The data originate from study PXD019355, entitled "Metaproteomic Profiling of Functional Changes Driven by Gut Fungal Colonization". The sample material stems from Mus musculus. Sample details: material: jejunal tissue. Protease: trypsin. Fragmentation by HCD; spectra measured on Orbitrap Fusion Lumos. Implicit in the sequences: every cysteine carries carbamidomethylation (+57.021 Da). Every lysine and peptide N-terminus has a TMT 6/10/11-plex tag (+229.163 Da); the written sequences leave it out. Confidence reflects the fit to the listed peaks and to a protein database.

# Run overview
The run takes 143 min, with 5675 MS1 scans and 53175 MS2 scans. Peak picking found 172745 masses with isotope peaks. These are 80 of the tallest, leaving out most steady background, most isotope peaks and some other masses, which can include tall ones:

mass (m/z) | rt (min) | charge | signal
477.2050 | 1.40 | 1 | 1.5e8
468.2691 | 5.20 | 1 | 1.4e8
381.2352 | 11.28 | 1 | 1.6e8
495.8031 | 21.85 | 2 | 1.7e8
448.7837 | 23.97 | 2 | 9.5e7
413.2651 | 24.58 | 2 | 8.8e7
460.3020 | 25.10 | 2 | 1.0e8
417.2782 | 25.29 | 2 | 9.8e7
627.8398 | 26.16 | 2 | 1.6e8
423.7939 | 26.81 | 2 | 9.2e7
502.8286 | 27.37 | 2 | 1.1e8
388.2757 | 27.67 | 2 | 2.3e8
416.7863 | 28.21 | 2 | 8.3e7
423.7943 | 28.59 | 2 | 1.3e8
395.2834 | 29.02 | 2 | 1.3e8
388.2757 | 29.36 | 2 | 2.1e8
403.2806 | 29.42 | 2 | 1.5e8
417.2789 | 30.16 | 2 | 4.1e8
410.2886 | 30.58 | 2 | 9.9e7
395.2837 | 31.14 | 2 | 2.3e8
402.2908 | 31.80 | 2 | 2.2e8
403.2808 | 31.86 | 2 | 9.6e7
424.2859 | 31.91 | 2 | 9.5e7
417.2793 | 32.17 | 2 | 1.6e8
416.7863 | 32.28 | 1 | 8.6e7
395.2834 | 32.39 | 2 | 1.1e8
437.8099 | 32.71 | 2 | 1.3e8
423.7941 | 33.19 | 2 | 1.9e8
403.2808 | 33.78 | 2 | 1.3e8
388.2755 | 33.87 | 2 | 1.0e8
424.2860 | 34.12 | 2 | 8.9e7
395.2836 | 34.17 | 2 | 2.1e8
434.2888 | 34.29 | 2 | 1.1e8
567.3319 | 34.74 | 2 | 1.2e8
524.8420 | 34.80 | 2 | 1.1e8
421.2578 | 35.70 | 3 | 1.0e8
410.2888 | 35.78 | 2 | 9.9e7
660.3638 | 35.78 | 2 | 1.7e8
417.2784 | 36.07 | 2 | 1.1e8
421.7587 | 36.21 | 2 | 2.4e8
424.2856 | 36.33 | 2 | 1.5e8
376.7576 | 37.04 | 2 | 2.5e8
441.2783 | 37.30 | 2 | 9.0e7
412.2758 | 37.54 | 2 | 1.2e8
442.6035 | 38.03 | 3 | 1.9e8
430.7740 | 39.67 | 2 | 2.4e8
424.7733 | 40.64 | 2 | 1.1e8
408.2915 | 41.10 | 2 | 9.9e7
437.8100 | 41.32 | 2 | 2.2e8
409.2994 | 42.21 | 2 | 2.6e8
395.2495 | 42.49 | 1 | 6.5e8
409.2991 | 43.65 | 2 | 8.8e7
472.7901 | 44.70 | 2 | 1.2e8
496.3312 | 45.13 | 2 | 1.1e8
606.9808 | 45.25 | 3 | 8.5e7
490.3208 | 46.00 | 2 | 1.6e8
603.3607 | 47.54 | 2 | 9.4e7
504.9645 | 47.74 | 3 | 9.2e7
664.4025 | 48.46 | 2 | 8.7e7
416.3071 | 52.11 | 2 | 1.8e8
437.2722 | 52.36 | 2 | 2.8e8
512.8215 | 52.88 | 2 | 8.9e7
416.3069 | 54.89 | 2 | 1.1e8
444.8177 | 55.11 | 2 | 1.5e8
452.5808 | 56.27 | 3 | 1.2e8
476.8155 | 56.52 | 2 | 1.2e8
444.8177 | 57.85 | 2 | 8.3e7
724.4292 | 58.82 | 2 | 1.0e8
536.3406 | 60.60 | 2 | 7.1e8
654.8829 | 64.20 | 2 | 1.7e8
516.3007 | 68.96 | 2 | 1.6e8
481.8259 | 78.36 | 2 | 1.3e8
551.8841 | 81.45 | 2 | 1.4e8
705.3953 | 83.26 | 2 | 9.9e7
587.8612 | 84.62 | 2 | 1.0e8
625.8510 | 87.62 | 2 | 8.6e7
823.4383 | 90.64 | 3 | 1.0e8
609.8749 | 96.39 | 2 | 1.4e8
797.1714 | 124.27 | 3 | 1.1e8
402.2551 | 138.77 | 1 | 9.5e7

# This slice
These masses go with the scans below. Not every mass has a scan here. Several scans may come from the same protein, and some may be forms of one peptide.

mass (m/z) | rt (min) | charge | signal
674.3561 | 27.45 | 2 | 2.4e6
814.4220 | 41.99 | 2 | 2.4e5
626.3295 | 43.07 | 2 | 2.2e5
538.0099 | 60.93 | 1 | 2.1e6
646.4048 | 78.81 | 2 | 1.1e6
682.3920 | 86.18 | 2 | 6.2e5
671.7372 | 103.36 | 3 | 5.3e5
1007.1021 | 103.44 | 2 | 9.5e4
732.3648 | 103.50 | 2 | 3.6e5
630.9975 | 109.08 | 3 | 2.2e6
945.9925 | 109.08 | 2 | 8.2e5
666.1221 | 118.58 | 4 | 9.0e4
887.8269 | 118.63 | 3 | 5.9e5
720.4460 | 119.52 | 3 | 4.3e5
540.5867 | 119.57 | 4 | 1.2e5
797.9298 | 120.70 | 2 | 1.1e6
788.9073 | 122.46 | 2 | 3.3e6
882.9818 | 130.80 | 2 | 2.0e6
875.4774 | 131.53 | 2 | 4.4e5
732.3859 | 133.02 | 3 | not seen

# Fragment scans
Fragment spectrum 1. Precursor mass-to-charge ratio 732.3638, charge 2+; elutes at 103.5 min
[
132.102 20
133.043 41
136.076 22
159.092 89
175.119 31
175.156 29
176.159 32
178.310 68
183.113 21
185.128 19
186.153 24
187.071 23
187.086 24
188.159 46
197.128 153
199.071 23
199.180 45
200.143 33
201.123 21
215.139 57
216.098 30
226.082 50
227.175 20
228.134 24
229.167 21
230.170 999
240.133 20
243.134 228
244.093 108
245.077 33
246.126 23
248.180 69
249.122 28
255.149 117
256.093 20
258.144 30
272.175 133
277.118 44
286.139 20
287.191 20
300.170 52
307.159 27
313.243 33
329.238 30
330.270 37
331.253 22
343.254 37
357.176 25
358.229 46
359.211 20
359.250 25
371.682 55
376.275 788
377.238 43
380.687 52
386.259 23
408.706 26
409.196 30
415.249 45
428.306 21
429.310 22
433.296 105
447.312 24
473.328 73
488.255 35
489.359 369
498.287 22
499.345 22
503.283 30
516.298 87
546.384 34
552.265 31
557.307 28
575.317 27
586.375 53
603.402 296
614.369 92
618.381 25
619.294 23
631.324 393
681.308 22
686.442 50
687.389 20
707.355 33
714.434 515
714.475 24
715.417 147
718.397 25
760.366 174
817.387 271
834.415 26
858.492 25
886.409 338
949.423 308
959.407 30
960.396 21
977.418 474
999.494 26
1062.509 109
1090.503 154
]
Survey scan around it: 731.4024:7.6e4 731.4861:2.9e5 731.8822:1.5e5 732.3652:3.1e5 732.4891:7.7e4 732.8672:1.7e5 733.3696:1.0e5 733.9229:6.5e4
Call: GAGTDEGCLIEI
Confidence: 99%
Competing matches: n/a
Protein: Annexin A4 (Anxa4, P97429)
Annotation: y1 at 132.102; C(cam) immonium at 133.043; intact tag at 230.170; y2-H2O at 243.134; b1 at 287.191; b2 at 358.229; b3 at 415.249; b4-H2O at 498.287; b4 at 516.298; b5 at 631.324; b6 at 760.366; b7 at 817.387; a8 at 949.423; b8-H2O at 959.407; b8 at 977.418; a9 at 1062.509; b9 at 1090.503

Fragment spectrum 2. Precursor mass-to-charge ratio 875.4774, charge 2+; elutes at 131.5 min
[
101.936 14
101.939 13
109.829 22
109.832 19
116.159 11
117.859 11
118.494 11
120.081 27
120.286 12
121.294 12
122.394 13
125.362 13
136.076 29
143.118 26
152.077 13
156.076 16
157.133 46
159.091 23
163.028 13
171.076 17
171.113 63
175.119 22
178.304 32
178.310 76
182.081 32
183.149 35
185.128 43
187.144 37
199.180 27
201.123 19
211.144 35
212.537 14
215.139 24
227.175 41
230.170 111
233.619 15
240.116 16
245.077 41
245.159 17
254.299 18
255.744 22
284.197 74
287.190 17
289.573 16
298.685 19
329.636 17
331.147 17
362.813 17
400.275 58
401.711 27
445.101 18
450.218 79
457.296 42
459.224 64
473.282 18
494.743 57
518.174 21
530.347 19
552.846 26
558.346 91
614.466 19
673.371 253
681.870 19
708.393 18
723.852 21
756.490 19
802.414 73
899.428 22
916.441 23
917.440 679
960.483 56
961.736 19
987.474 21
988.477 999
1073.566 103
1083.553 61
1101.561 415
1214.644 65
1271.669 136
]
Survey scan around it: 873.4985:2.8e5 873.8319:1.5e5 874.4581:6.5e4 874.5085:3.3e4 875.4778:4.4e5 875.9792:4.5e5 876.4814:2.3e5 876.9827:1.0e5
Call: GLGTDEDAIIGILAY
Confidence: 99%
Competing matches: n/a
Protein: Annexin A4 (Anxa4, P97429)
Annotation: Y immonium at 136.076; int(LG-CO) at 143.118; int(AI-CO) at 157.133; int(LG) at 171.113; y1 at 182.081; int(AI) at 185.128; int(II-CO) at 199.180; int(II) at 227.175; intact tag at 230.170; int(DE) at 245.077; int(IIG) at 284.197; b1 at 287.190; b2 at 400.275; b3 at 457.296; a4 at 530.347; b4 at 558.346; b5 at 673.371; b6 at 802.414; b7-H2O at 899.428; b7 at 917.440; a8 at 960.483; b8 at 988.477; a9 at 1073.566; b9-H2O at 1083.553; b9 at 1101.561; b10 at 1214.644; b11 at 1271.669

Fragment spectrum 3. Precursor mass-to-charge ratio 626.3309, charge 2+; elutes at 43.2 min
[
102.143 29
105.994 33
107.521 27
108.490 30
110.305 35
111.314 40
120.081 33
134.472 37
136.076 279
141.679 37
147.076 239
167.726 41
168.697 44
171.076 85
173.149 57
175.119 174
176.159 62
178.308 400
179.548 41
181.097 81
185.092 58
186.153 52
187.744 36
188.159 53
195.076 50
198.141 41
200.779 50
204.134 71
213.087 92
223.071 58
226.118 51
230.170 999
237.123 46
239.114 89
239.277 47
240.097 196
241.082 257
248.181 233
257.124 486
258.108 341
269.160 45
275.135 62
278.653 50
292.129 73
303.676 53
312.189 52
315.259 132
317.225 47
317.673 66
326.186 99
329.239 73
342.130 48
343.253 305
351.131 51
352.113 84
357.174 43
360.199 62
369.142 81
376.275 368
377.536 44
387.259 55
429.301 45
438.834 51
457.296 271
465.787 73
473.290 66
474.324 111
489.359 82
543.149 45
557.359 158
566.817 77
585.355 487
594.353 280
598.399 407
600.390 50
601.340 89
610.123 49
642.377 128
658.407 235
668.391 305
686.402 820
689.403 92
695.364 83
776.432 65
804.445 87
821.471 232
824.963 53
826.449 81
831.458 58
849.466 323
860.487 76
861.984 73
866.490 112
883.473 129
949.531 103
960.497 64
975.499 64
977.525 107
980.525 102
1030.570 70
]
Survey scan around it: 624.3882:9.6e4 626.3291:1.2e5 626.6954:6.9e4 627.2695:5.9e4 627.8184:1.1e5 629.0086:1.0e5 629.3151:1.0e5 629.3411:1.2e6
Call: INQTYQQQ
Confidence: 99%
Competing matches: n/a
Protein: Annexin A4 (Anxa4, P97429)
Annotation: Y immonium at 136.076; y1 at 147.076; intact tag at 230.170; y2-H2O at 257.124; y2-NH3 at 258.108; y2 at 275.135; a1 at 315.259; b1 at 343.253; a2 at 429.301; b2 at 457.296; a3 at 557.359; b3 at 585.355; a4 at 658.407; b4-H2O at 668.391; b4 at 686.402; a5 at 821.471; b5-H2O at 831.458; b5 at 849.466; a6 at 949.531; b6-NH3 at 960.497; b6 at 977.525

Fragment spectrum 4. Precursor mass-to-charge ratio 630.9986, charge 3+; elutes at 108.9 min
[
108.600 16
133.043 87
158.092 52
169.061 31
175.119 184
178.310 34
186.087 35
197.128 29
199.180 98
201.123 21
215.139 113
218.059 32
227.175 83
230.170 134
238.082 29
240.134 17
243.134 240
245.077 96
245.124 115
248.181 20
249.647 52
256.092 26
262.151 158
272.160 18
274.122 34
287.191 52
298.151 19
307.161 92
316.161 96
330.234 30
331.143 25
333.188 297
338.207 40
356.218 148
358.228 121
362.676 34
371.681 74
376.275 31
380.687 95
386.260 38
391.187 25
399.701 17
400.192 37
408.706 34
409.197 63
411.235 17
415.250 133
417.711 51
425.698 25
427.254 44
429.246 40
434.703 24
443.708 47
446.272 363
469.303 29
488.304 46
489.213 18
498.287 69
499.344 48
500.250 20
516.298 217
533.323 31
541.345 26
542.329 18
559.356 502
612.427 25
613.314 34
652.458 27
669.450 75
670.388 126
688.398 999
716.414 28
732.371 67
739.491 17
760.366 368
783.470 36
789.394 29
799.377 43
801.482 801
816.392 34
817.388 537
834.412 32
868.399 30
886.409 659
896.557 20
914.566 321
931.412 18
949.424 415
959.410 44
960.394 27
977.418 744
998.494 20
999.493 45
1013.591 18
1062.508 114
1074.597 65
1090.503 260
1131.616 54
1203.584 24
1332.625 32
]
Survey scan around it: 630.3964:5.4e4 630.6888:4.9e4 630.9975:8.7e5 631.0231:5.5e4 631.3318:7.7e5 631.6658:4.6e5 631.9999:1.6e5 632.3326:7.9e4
Relative to scan 1, this peptide measures about 427.26 Da heavier. Shared peaks include scan 1's b1, b2, b3, b4, b6, b7, b8 and b9. Shifted by that mass: scan 1's y1 to 559.356 (y5 here).
Call: GAGTDEGCLIEILASR
Confidence: 99%
Competing matches: n/a
Protein: Annexin A4 (Anxa4, P97429)
Annotation: C(cam) immonium at 133.043; y1-NH3 at 158.092; y1 at 175.119; int(LI-CO) at 199.180; int(IE-CO) at 215.139; int(GC) at 218.059; int(LI) at 227.175; intact tag at 230.170; int(IE) at 243.134; int(DE) at 245.077; y2-NH3 at 245.124; y2 at 262.151; int(LAS) at 272.160; int(CL) at 274.122; b1 at 287.191; y3-NH3 at 316.161; a2 at 330.234; int(GCL) at 331.143; y3 at 333.188; int(LIE-H2O) at 338.207; int(LIE) at 356.218; b2 at 358.228; b3 at 415.250; int(EILA) at 427.254; y4-NH3 at 429.246; y4 at 446.272; int(LIEI) at 469.303; a4 at 488.304; b4-H2O at 498.287; b4 at 516.298; y5-H2O at 541.345; y5-NH3 at 542.329; y5 at 559.356; b5-H2O at 613.314; y6-H2O at 670.388; y6 at 688.398; a6 at 732.371; b6 at 760.366; y7-H2O at 783.470; a7 at 789.394; b7-H2O at 799.377; y7 at 801.482; b7 at 817.388; y8-H2O at 896.557; y8 at 914.566; a8 at 949.424; b8-H2O at 959.410; b8 at 977.418; a9 at 1062.508; y9 at 1074.597; b9 at 1090.503; y10 at 1131.616; b10 at 1203.584; b11 at 1332.625

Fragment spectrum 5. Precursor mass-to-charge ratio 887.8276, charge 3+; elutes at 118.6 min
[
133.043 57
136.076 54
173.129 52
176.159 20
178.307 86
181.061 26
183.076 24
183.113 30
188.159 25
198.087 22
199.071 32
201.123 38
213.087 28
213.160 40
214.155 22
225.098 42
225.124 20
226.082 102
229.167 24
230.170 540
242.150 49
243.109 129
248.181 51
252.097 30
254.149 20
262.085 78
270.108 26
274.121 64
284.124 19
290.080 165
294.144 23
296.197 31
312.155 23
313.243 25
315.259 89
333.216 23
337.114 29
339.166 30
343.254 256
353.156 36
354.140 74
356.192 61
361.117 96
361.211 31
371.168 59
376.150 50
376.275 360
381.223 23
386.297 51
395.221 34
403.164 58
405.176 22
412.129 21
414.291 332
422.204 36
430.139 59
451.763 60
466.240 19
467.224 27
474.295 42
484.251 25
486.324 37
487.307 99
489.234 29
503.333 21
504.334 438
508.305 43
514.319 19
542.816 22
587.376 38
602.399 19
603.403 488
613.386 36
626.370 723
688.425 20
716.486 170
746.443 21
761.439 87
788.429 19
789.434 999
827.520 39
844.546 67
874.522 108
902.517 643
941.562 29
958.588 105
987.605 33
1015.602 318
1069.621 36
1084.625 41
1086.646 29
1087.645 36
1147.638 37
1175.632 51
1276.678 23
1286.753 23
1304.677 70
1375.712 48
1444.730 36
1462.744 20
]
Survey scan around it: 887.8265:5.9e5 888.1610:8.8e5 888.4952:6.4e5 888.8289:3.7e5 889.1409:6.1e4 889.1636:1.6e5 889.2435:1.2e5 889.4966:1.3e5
Call: IAPDYILCEASLQNQIVQK
Confidence: 99%
Competing matches: n/a
Protein: Aldehyde dehydrogenase family 3 member A2 (Aldh3a2, P47740)
Annotation: C(cam) immonium at 133.043; Y immonium at 136.076; int(SL-CO) at 173.129; int(SL-H2O) at 183.113; int(SL) at 201.123; int(PD) at 213.087; int(IV) at 213.160; int(LQ-CO) at 214.155; intact tag at 230.170; int(LQ) at 242.150; int(QN) at 243.109; int(CE-CO) at 262.085; int(LC) at 274.121; int(APD) at 284.124; int(CE) at 290.080; a1 at 315.259; b1 at 343.254; int(LQN) at 356.192; int(CEA) at 361.117; int(QNQ) at 371.168; int(PDY) at 376.150; y1 at 376.275; a2 at 386.297; int(LCE) at 403.164; b2 at 414.291; int(LQNQ) at 484.251; y2-H2O at 486.324; y2-NH3 at 487.307; int(PDYI) at 489.234; y2 at 504.334; y3 at 603.403; b4 at 626.370; y4 at 716.486; a5 at 761.439; b5 at 789.434; y5-NH3 at 827.520; y5 at 844.546; a6 at 874.522; b6 at 902.517; y6-NH3 at 941.562; y6 at 958.588; a7 at 987.605; b7 at 1015.602; y7-NH3 at 1069.621; y7 at 1086.646; y7 iso1 at 1087.645; a8 at 1147.638; b8 at 1175.632; a9 at 1276.678; y9 at 1286.753; b9 at 1304.677; b10 at 1375.712; b11-H2O at 1444.730; b11 at 1462.744

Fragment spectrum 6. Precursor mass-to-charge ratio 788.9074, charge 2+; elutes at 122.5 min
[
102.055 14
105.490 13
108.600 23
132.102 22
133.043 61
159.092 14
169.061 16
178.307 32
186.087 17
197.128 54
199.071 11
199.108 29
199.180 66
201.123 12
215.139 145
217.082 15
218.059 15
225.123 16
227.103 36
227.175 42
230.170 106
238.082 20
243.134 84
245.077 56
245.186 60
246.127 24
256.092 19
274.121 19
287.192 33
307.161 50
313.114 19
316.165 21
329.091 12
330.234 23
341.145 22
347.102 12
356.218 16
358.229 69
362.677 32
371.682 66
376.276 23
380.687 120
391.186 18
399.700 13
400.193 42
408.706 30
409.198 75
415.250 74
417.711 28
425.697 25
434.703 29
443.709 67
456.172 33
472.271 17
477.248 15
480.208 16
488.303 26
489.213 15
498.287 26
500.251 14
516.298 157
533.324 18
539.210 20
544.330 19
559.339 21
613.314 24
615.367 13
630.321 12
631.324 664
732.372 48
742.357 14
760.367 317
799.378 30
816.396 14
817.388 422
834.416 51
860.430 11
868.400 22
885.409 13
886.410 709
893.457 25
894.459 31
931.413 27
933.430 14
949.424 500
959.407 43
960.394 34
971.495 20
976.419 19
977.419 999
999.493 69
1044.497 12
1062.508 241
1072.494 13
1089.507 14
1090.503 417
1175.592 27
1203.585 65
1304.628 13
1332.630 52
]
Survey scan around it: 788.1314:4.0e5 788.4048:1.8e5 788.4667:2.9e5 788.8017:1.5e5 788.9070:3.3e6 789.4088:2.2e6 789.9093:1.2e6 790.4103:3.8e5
Against scan 1, the neutral mass is about 113.09 Da heavier. Recurring here: that scan's b3, b4, b5, b6, b7, b8, b9 and y1.
Call: GAGTDEGCLIEIL
Confidence: 99%
Competing matches: n/a
Protein: Annexin A4 (Anxa4, P97429)
Annotation: E immonium at 102.055; y1 at 132.102; C(cam) immonium at 133.043; int(TD-H2O) at 199.071; int(IE-CO) at 215.139; int(TD) at 217.082; int(GC) at 218.059; int(IE-H2O) at 225.123; y2-H2O at 227.175; intact tag at 230.170; int(IE) at 243.134; int(DE) at 245.077; y2 at 245.186; int(CL-CO) at 246.127; int(CL) at 274.121; b1 at 287.192; int(EGC-H2O) at 329.091; a2 at 330.234; int(EGC) at 347.102; y3-H2O at 356.218; b2 at 358.229; b3 at 415.250; a4 at 488.303; b4-H2O at 498.287; b4 at 516.298; b5-H2O at 613.314; b5 at 631.324; a6 at 732.372; b6-H2O at 742.357; b6 at 760.367; b7-H2O at 799.378; b7 at 817.388; a8 at 949.424; b8-H2O at 959.407; b8 at 977.419; a9 at 1062.508; b9-H2O at 1072.494; b9 at 1090.503; a10 at 1175.592; b10 at 1203.585; a11 at 1304.628; b11 at 1332.630

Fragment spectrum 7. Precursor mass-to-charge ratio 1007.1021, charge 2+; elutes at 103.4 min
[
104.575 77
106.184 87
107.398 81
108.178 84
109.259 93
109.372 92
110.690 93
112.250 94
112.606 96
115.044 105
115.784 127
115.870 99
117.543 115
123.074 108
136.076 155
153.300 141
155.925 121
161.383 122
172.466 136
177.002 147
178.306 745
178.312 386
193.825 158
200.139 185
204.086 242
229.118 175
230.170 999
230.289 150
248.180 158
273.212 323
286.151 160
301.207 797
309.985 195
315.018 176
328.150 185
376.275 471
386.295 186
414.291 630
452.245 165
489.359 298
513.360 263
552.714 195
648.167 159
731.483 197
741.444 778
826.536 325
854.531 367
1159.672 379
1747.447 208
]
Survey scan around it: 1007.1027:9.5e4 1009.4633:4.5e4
Call: AIVNGGIPETTELLK
Confidence: 99%
Competing matches: n/a
Protein: Aldehyde dehydrogenase family 3 member A2 (Aldh3a2, P47740)
Annotation: intact tag at 230.170; a1 at 273.212; b1 at 301.207; int(PET) at 328.150; y1 at 376.275; a2 at 386.295; b2 at 414.291; y2 at 489.359; b3 at 513.360; y4 at 731.483; b6 at 741.444; a7 at 826.536; b7 at 854.531; y8 at 1159.672

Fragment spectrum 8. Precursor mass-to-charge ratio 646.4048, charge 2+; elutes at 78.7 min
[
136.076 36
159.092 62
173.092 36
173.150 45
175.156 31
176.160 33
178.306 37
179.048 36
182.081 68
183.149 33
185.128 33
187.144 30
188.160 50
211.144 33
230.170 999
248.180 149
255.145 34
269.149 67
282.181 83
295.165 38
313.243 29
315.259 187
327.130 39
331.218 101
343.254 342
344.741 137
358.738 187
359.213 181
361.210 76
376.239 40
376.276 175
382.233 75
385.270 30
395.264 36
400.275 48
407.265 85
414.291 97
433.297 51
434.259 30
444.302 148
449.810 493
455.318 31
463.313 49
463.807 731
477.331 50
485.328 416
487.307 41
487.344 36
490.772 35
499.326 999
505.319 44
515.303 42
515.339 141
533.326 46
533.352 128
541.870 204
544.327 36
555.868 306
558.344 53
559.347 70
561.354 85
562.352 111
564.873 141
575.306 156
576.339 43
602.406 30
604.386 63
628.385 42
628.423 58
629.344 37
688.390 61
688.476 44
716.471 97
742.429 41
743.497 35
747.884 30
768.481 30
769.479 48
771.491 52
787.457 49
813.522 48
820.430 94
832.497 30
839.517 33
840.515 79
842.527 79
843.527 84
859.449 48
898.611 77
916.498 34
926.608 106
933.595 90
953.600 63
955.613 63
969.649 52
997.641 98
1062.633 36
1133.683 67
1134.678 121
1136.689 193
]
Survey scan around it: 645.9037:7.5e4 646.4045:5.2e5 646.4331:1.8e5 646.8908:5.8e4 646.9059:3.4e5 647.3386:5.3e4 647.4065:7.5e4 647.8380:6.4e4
Call: EKPLALY
Confidence: 95%
Competing matches: n/a
Protein: Aldehyde dehydrogenase family 3 member A2 (Aldh3a2, P47740) (or a close relative)
Annotation: Y immonium at 136.076; y1 at 182.081; intact tag at 230.170; int(PLA) at 282.181; y2 at 295.165; a1 at 331.218; b1 at 359.213; int(PLAL) at 395.264; b4^2 at 463.807; b5^2 at 499.326; b6^2 at 555.868; y5 at 576.339; a2 at 688.476; b2 at 716.471; b3 at 813.522; a4 at 898.611; b4 at 926.608; y6 at 933.595; a5 at 969.649; b5 at 997.641

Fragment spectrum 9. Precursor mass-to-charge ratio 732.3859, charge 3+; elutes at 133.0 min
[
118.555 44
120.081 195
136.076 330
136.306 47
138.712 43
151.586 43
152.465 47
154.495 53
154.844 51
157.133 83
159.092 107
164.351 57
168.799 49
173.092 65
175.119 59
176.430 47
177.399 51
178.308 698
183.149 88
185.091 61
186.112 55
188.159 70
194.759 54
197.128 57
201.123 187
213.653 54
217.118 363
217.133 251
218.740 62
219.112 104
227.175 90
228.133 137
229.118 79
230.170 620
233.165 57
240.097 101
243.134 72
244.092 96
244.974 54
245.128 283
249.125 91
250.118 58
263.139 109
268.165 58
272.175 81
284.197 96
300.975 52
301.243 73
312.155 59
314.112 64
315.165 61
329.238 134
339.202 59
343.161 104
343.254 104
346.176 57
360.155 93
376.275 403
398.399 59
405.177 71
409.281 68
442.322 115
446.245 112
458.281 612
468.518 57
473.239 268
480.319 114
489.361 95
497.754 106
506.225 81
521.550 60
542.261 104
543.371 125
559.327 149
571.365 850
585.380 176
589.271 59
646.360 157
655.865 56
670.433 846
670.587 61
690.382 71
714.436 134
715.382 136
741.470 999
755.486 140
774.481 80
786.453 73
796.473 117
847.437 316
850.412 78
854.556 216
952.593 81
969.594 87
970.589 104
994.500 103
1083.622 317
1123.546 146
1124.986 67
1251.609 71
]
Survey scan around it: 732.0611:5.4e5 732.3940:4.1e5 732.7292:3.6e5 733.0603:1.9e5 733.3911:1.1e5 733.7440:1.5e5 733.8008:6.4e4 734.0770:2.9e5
Call: SELSSNFEQVILGLMTPT
Confidence: 90%
Competing matches: n/a
Protein: Annexin A4 (Anxa4, P97429)
Annotation: F immonium at 120.081; y2 at 217.118; intact tag at 230.170; b2 at 446.245; b3 at 559.327; b4 at 646.360; b5-H2O at 715.382; b6 at 847.437; b7 at 994.500; b8 at 1123.546; b9 at 1251.609

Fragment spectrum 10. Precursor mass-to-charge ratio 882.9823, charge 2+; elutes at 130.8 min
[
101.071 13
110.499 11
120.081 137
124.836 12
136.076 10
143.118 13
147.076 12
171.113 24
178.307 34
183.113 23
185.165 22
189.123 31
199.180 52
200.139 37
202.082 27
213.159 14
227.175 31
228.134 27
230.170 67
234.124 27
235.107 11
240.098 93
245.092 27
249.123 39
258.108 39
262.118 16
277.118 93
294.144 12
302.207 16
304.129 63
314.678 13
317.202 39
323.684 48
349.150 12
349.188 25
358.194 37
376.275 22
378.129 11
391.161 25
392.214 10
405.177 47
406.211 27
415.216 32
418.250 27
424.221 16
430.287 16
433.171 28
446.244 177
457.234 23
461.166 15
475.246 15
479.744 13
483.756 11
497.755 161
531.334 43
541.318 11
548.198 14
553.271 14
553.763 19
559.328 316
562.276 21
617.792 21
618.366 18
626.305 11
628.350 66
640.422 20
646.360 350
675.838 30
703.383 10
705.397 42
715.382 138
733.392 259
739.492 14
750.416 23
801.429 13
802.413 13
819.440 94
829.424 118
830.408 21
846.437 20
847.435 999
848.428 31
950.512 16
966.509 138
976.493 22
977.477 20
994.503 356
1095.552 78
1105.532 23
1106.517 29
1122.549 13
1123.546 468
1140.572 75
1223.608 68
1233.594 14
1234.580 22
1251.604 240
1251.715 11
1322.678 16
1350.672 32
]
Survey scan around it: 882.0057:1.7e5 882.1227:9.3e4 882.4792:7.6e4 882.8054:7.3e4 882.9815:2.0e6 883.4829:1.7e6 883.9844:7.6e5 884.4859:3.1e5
Compared with scan 9, the neutral mass is about 430.19 Da lighter. Recurring here: scan 9's b2, b3, b4, b6, b7, b8 and b9.
Call: SELSSNFEQVILGL
Confidence: 99%
Competing matches: n/a
Protein: Annexin A4 (Anxa4, P97429)
Annotation: Q immonium at 101.071; F immonium at 120.081; y2-H2O at 171.113; int(VI-CO) at 185.165; y2 at 189.123; int(IL-CO) at 199.180; int(QV-CO) at 200.139; int(SN) at 202.082; int(VI) at 213.159; int(IL) at 227.175; int(QV) at 228.134; intact tag at 230.170; int(NF-CO) at 234.124; int(EQ-H2O) at 240.098; int(FE-CO) at 249.123; int(EQ) at 258.108; int(NF) at 262.118; int(FE) at 277.118; y3 at 302.207; b1 at 317.202; int(SNF) at 349.150; int(NFE) at 391.161; int(FEQ) at 405.177; a2 at 418.250; b2 at 446.244; a3 at 531.334; b3-H2O at 541.318; b3 at 559.328; a4 at 618.366; b4-H2O at 628.350; b4 at 646.360; a5 at 705.397; b5-H2O at 715.382; b5 at 733.392; a6 at 819.440; b6-H2O at 829.424; b6-NH3 at 830.408; b6 at 847.435; a7 at 966.509; b7-H2O at 976.493; b7-NH3 at 977.477; b7 at 994.503; a8 at 1095.552; b8-H2O at 1105.532; b8-NH3 at 1106.517; b8 at 1123.546; a9 at 1223.608; b9-H2O at 1233.594; b9-NH3 at 1234.580; b9 at 1251.604; a10 at 1322.678; b10 at 1350.672

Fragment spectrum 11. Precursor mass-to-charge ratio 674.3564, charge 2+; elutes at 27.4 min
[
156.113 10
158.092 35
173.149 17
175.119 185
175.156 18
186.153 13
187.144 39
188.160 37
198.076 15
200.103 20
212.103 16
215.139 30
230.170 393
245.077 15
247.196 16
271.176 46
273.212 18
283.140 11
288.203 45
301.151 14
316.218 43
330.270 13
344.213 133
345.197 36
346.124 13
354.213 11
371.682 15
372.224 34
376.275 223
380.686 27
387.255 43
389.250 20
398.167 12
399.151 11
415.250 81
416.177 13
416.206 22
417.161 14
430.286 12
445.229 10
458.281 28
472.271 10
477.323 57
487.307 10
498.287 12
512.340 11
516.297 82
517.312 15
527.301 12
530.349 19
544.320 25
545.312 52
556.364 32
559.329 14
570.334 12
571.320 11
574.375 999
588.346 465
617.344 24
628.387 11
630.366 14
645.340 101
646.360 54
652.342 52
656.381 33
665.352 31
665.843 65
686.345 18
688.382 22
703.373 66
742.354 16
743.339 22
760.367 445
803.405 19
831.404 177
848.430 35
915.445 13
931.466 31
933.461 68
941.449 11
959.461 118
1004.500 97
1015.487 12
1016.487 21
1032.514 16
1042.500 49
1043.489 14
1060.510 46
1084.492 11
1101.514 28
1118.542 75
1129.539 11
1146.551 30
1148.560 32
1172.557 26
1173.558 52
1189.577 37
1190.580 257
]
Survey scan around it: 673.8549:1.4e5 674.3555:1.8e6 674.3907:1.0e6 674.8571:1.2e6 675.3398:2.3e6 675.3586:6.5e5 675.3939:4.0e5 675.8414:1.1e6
Call: NATEDAQTLR
Confidence: 99%
Competing matches: n/a
Protein: Annexin A4 (Anxa4, P97429)
Annotation: y1-NH3 at 158.092; y1 at 175.119; int(TL-CO) at 187.144; int(AQ) at 200.103; int(TL) at 215.139; intact tag at 230.170; int(ED) at 245.077; y2-NH3 at 271.176; int(AQT-H2O) at 283.140; y2 at 288.203; int(AQT) at 301.151; a1 at 316.218; b1 at 344.213; int(TED) at 346.124; y3-NH3 at 372.224; a2 at 387.255; y3 at 389.250; b2 at 415.250; int(DAQT) at 416.177; int(ATED) at 417.161; b3-H2O at 498.287; b3 at 516.297; y4 at 517.312; y5-H2O at 570.334; y5-NH3 at 571.320; y5 at 588.346; a4 at 617.344; b4 at 645.340; p-H2O^2 at 665.352; p-NH3^2 at 665.843; y6-NH3 at 686.345; y6 at 703.373; b5-H2O at 742.354; b5-NH3 at 743.339; b5 at 760.367; a6 at 803.405; b6 at 831.404; y8-H2O at 915.445; a7 at 931.466; y8 at 933.461; b7-H2O at 941.449; b7 at 959.461; y9 at 1004.500; a8 at 1032.514; b8-H2O at 1042.500; b8-NH3 at 1043.489; b8 at 1060.510

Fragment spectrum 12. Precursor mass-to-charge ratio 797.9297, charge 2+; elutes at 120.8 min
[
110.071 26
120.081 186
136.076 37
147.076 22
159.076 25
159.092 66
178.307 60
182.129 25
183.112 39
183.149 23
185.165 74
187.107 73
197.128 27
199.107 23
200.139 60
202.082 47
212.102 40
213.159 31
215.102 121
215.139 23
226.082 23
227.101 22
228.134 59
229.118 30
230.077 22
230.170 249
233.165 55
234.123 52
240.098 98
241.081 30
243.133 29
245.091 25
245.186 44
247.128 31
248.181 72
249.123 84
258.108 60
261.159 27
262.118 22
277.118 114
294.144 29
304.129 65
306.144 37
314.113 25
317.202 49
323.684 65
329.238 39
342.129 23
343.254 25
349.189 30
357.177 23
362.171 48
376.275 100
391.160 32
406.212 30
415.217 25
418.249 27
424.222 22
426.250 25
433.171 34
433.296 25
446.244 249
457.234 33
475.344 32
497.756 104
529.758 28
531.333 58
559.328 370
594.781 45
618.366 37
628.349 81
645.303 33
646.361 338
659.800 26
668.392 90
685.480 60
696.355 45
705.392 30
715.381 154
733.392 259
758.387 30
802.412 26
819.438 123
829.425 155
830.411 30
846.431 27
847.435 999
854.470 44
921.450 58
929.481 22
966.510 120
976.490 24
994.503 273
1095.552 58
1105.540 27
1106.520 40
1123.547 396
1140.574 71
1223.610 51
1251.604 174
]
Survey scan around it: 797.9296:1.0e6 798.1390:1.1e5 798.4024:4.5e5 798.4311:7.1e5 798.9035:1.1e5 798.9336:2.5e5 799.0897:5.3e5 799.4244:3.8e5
Relative to scan 10, the neutral mass is about 170.11 Da lighter. Shared peaks include scan 10's b2, b3, b4, b5, b6, b7, b8 and b9.
Call: SELSSNFEQVIL
Confidence: 99%
Competing matches: n/a
Protein: Annexin A4 (Anxa4, P97429)
Annotation: F immonium at 120.081; int(VI-CO) at 185.165; int(QV-CO) at 200.139; int(SN) at 202.082; int(VI) at 213.159; int(EL-CO) at 215.139; int(QV) at 228.134; intact tag at 230.170; int(NF-CO) at 234.123; int(EQ-H2O) at 240.098; int(EL) at 243.133; y2 at 245.186; int(FE-CO) at 249.123; int(EQ) at 258.108; int(NF) at 262.118; int(FE) at 277.118; b1 at 317.202; int(EQV) at 357.177; int(NFE) at 391.160; a2 at 418.249; b2 at 446.244; a3 at 531.333; b3 at 559.328; a4 at 618.366; b4-H2O at 628.349; b4 at 646.361; a5 at 705.392; b5-H2O at 715.381; b5 at 733.392; a6 at 819.438; b6-H2O at 829.425; b6-NH3 at 830.411; b6 at 847.435; a7 at 966.510; b7-H2O at 976.490; b7 at 994.503; a8 at 1095.552; b8-H2O at 1105.540; b8-NH3 at 1106.520; b8 at 1123.547; a9 at 1223.610; b9 at 1251.604

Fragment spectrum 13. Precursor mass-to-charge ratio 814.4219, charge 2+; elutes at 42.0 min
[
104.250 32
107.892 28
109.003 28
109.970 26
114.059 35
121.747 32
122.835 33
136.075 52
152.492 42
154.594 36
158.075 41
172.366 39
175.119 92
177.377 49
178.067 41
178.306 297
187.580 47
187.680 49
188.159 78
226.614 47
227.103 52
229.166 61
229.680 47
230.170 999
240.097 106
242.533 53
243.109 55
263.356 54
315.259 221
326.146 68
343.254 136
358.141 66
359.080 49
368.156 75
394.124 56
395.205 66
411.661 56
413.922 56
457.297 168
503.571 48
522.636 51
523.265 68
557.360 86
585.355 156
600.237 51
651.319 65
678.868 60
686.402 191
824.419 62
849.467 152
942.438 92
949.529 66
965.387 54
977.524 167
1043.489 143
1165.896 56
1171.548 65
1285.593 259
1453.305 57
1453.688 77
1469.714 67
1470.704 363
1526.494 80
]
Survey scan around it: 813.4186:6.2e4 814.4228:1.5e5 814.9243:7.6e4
Relative to scan 3, this peptide measures about 376.18 Da heavier. Shared peaks include that scan's b1, b2, b3, b4, b5 and b6. Shifted by that mass: scan 3's y1 to 523.265 (y4 here), y2 to 651.319 (y5 here).
Call: INQTYQQQYGR
Confidence: 99%
Competing matches: n/a
Protein: Annexin A4 (Anxa4, P97429)
Annotation: Y immonium at 136.075; y1 at 175.119; intact tag at 230.170; a1 at 315.259; b1 at 343.254; y3 at 395.205; b2 at 457.297; y4 at 523.265; a3 at 557.360; b3 at 585.355; y5 at 651.319; b4 at 686.402; b5 at 849.467; y7 at 942.438; a6 at 949.529; b6 at 977.524; y8 at 1043.489; y9 at 1171.548; y10 at 1285.593

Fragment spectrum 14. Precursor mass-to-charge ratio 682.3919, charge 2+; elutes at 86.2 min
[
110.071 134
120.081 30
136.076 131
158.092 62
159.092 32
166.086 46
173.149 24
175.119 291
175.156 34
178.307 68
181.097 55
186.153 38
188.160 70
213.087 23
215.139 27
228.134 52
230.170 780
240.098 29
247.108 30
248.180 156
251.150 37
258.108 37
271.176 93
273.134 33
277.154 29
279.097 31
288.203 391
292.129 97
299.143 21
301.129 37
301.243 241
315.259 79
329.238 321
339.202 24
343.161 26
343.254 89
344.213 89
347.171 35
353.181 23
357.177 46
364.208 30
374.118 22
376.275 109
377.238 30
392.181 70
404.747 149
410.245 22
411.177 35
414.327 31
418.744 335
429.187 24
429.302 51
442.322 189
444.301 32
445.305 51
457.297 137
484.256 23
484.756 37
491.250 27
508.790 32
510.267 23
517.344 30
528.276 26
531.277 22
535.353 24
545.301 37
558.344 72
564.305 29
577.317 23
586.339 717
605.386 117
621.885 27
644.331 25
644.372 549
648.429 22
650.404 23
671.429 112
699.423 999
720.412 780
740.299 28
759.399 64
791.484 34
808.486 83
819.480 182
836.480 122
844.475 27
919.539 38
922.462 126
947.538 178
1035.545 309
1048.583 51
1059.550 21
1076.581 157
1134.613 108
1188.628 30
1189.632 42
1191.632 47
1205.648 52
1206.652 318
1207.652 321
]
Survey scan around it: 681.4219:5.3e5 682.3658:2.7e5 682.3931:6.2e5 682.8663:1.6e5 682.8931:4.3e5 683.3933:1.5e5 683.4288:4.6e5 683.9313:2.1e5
Call: VLYDVQELR
Confidence: 99%
Competing matches: n/a
Protein: Annexin A4 (Anxa4, P97429)
Annotation: Y immonium at 136.076; y1-NH3 at 158.092; y1 at 175.119; intact tag at 230.170; y2-NH3 at 271.176; y2 at 288.203; a1 at 301.243; b1 at 329.238; int(DVQ) at 343.161; int(VQE) at 357.177; int(LYD) at 392.181; a2 at 414.327; b2 at 442.322; int(LYDV) at 491.250; y4-NH3 at 528.276; y4 at 545.301; b3 at 605.386; y5 at 644.372; b4 at 720.412; y6 at 759.399; a5 at 791.484; b5 at 819.480; a6 at 919.539; y7 at 922.462; b6 at 947.538; y8 at 1035.545; a7 at 1048.583; b7-NH3 at 1059.550; b7 at 1076.581

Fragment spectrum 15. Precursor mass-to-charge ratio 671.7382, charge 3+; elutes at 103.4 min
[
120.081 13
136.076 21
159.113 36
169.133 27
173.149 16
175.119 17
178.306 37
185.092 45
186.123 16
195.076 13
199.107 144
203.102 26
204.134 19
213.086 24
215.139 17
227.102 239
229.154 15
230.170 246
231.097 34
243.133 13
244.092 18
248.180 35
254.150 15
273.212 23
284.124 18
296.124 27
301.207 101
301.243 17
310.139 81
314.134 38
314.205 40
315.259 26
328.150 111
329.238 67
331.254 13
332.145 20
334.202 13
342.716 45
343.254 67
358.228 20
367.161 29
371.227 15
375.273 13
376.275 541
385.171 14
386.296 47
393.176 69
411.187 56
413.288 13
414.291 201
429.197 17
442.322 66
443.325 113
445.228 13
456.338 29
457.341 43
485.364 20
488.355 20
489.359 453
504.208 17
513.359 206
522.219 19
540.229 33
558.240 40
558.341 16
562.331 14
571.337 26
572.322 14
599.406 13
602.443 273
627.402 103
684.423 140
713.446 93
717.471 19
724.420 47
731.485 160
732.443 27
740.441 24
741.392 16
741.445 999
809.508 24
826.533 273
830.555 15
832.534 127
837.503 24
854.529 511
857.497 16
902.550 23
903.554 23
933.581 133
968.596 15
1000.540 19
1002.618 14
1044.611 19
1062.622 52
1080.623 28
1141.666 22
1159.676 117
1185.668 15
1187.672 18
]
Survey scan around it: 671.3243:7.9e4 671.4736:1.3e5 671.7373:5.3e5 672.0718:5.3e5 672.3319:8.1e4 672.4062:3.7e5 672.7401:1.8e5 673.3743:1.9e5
The same neutral mass as scan 7, in a different charge state and at about the same time. Shared peaks include scan 7's b2, b3, b6, b7, y1, y2, y4 and y8.
Call: AIVNGGIPETTELLK
Confidence: 99%
Competing matches: n/a
Protein: Aldehyde dehydrogenase family 3 member A2 (Aldh3a2, P47740)
Annotation: int(TT-H2O) at 185.092; int(PE-CO) at 199.107; int(TT) at 203.102; int(ET-H2O) at 213.086; int(EL-CO) at 215.139; int(PE) at 227.102; intact tag at 230.170; int(ET) at 231.097; int(EL) at 243.133; a1 at 273.212; b1 at 301.207; int(PET-H2O) at 310.139; int(ETT-H2O) at 314.134; int(PET) at 328.150; int(ETT) at 332.145; y1 at 376.275; a2 at 386.296; b2 at 414.291; int(PETT) at 429.197; int(TTEL) at 445.228; a3 at 485.364; y2 at 489.359; b3 at 513.359; int(PETTE) at 558.240; y8-H2O^2 at 571.337; a4 at 599.406; y3 at 602.443; b4 at 627.402; b5 at 684.423; a6 at 713.446; b6-NH3 at 724.420; y4 at 731.485; b6 at 741.445; a7 at 826.533; y5 at 832.534; b7-NH3 at 837.503; b7 at 854.529; y6 at 933.581; y7-H2O at 1044.611; y7 at 1062.622; b9 at 1080.623; y8-H2O at 1141.666; y8 at 1159.676

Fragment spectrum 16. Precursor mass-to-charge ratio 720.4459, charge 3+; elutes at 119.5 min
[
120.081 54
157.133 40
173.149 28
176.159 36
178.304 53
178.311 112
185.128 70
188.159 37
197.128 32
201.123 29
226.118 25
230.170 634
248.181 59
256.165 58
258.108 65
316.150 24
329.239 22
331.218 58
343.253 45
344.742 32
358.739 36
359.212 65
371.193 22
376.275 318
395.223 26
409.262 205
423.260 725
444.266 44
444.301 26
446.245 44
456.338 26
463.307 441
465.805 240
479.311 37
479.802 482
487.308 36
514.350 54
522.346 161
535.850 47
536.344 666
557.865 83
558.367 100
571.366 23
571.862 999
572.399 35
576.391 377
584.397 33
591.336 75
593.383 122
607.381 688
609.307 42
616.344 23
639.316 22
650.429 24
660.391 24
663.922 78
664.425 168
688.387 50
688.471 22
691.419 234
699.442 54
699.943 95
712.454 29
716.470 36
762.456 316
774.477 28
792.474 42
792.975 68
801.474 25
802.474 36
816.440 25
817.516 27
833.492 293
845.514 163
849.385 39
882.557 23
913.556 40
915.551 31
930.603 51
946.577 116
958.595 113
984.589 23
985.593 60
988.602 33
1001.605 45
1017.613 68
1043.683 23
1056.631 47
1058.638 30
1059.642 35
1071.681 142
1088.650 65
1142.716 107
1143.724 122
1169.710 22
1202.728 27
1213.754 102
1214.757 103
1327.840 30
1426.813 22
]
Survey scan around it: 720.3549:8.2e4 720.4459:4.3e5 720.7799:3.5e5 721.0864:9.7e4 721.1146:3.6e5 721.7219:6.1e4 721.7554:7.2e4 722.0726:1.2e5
Call: EKEILAAIAADLSK
Confidence: 99%
Competing matches: n/a
Protein: Aldehyde dehydrogenase family 3 member A2 (Aldh3a2, P47740)
Annotation: int(LA-CO) at 157.133; int(LA) at 185.128; int(LS) at 201.123; intact tag at 230.170; int(LAA) at 256.165; int(AAD) at 258.108; int(DLS) at 316.150; a1 at 331.218; b2^2 at 358.739; b1 at 359.212; int(IAAD) at 371.193; y1 at 376.275; b3^2 at 423.260; y2 at 463.307; b4^2 at 479.802; int(KE) at 487.308; b5^2 at 536.344; b6^2 at 571.862; y3 at 576.391; b7^2 at 607.381; b8^2 at 663.922; a2 at 688.471; y4 at 691.419; b9^2 at 699.442; b2 at 716.470; y5 at 762.456; b11^2 at 792.474; b11^2 iso1 at 792.975; a3 at 817.516; y6 at 833.492; b3 at 845.514; a4 at 930.603; y7 at 946.577; b4 at 958.595; y8 at 1017.613; a5 at 1043.683; b5 at 1071.681; y9 at 1088.650; b6 at 1142.716; b6 iso1 at 1143.724; b7 at 1213.754; b7 iso1 at 1214.757

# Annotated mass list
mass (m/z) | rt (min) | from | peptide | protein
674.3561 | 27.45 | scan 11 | NATEDAQTLR | Anxa4
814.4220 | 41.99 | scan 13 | INQTYQQQYGR | Anxa4
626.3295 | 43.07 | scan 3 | INQTYQQQ | Anxa4
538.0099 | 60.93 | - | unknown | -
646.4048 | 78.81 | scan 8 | EKPLALY | Aldh3a2 (or a close relative)
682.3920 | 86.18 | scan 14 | VLYDVQELR | Anxa4
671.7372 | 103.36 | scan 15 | AIVNGGIPETTELLK | Aldh3a2
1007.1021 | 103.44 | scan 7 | AIVNGGIPETTELLK | Aldh3a2
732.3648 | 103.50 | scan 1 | GAGTDEGCLIEI | Anxa4
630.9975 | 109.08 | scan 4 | GAGTDEGCLIEILASR | Anxa4
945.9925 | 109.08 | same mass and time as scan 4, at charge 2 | GAGTDEGCLIEILASR | Anxa4
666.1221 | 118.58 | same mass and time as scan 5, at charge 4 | IAPDYILCEASLQNQIVQK | Aldh3a2
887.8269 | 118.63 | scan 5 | IAPDYILCEASLQNQIVQK | Aldh3a2
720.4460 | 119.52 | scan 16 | EKEILAAIAADLSK | Aldh3a2
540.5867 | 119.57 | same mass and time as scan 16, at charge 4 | EKEILAAIAADLSK | Aldh3a2
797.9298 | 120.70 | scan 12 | SELSSNFEQVIL | Anxa4
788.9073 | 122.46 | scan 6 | GAGTDEGCLIEIL | Anxa4
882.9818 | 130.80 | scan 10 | SELSSNFEQVILGL | Anxa4
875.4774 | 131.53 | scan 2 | GLGTDEDAIIGILAY | Anxa4
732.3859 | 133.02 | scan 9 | SELSSNFEQVILGLMTPT | Anxa4

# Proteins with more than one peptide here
- Scans 1, 2, 3, 4, 6, 9, 10, 11, 12, 13 and 14: 11 peptides of Annexin A4 (Anxa4, P97429). These scans cover residues 15-24, 29-43, 70-96, 101-116 and 124-134 of its 319 residues.
- Scans 5, 7, 8, 15 and 16: 4 peptides of Aldehyde dehydrogenase family 3 member A2 (Aldh3a2, P47740). These scans cover residues 38-51, 161-175, 242-260 and 356-362 of its 484 residues. 1 of the peptides could also come from a close relative.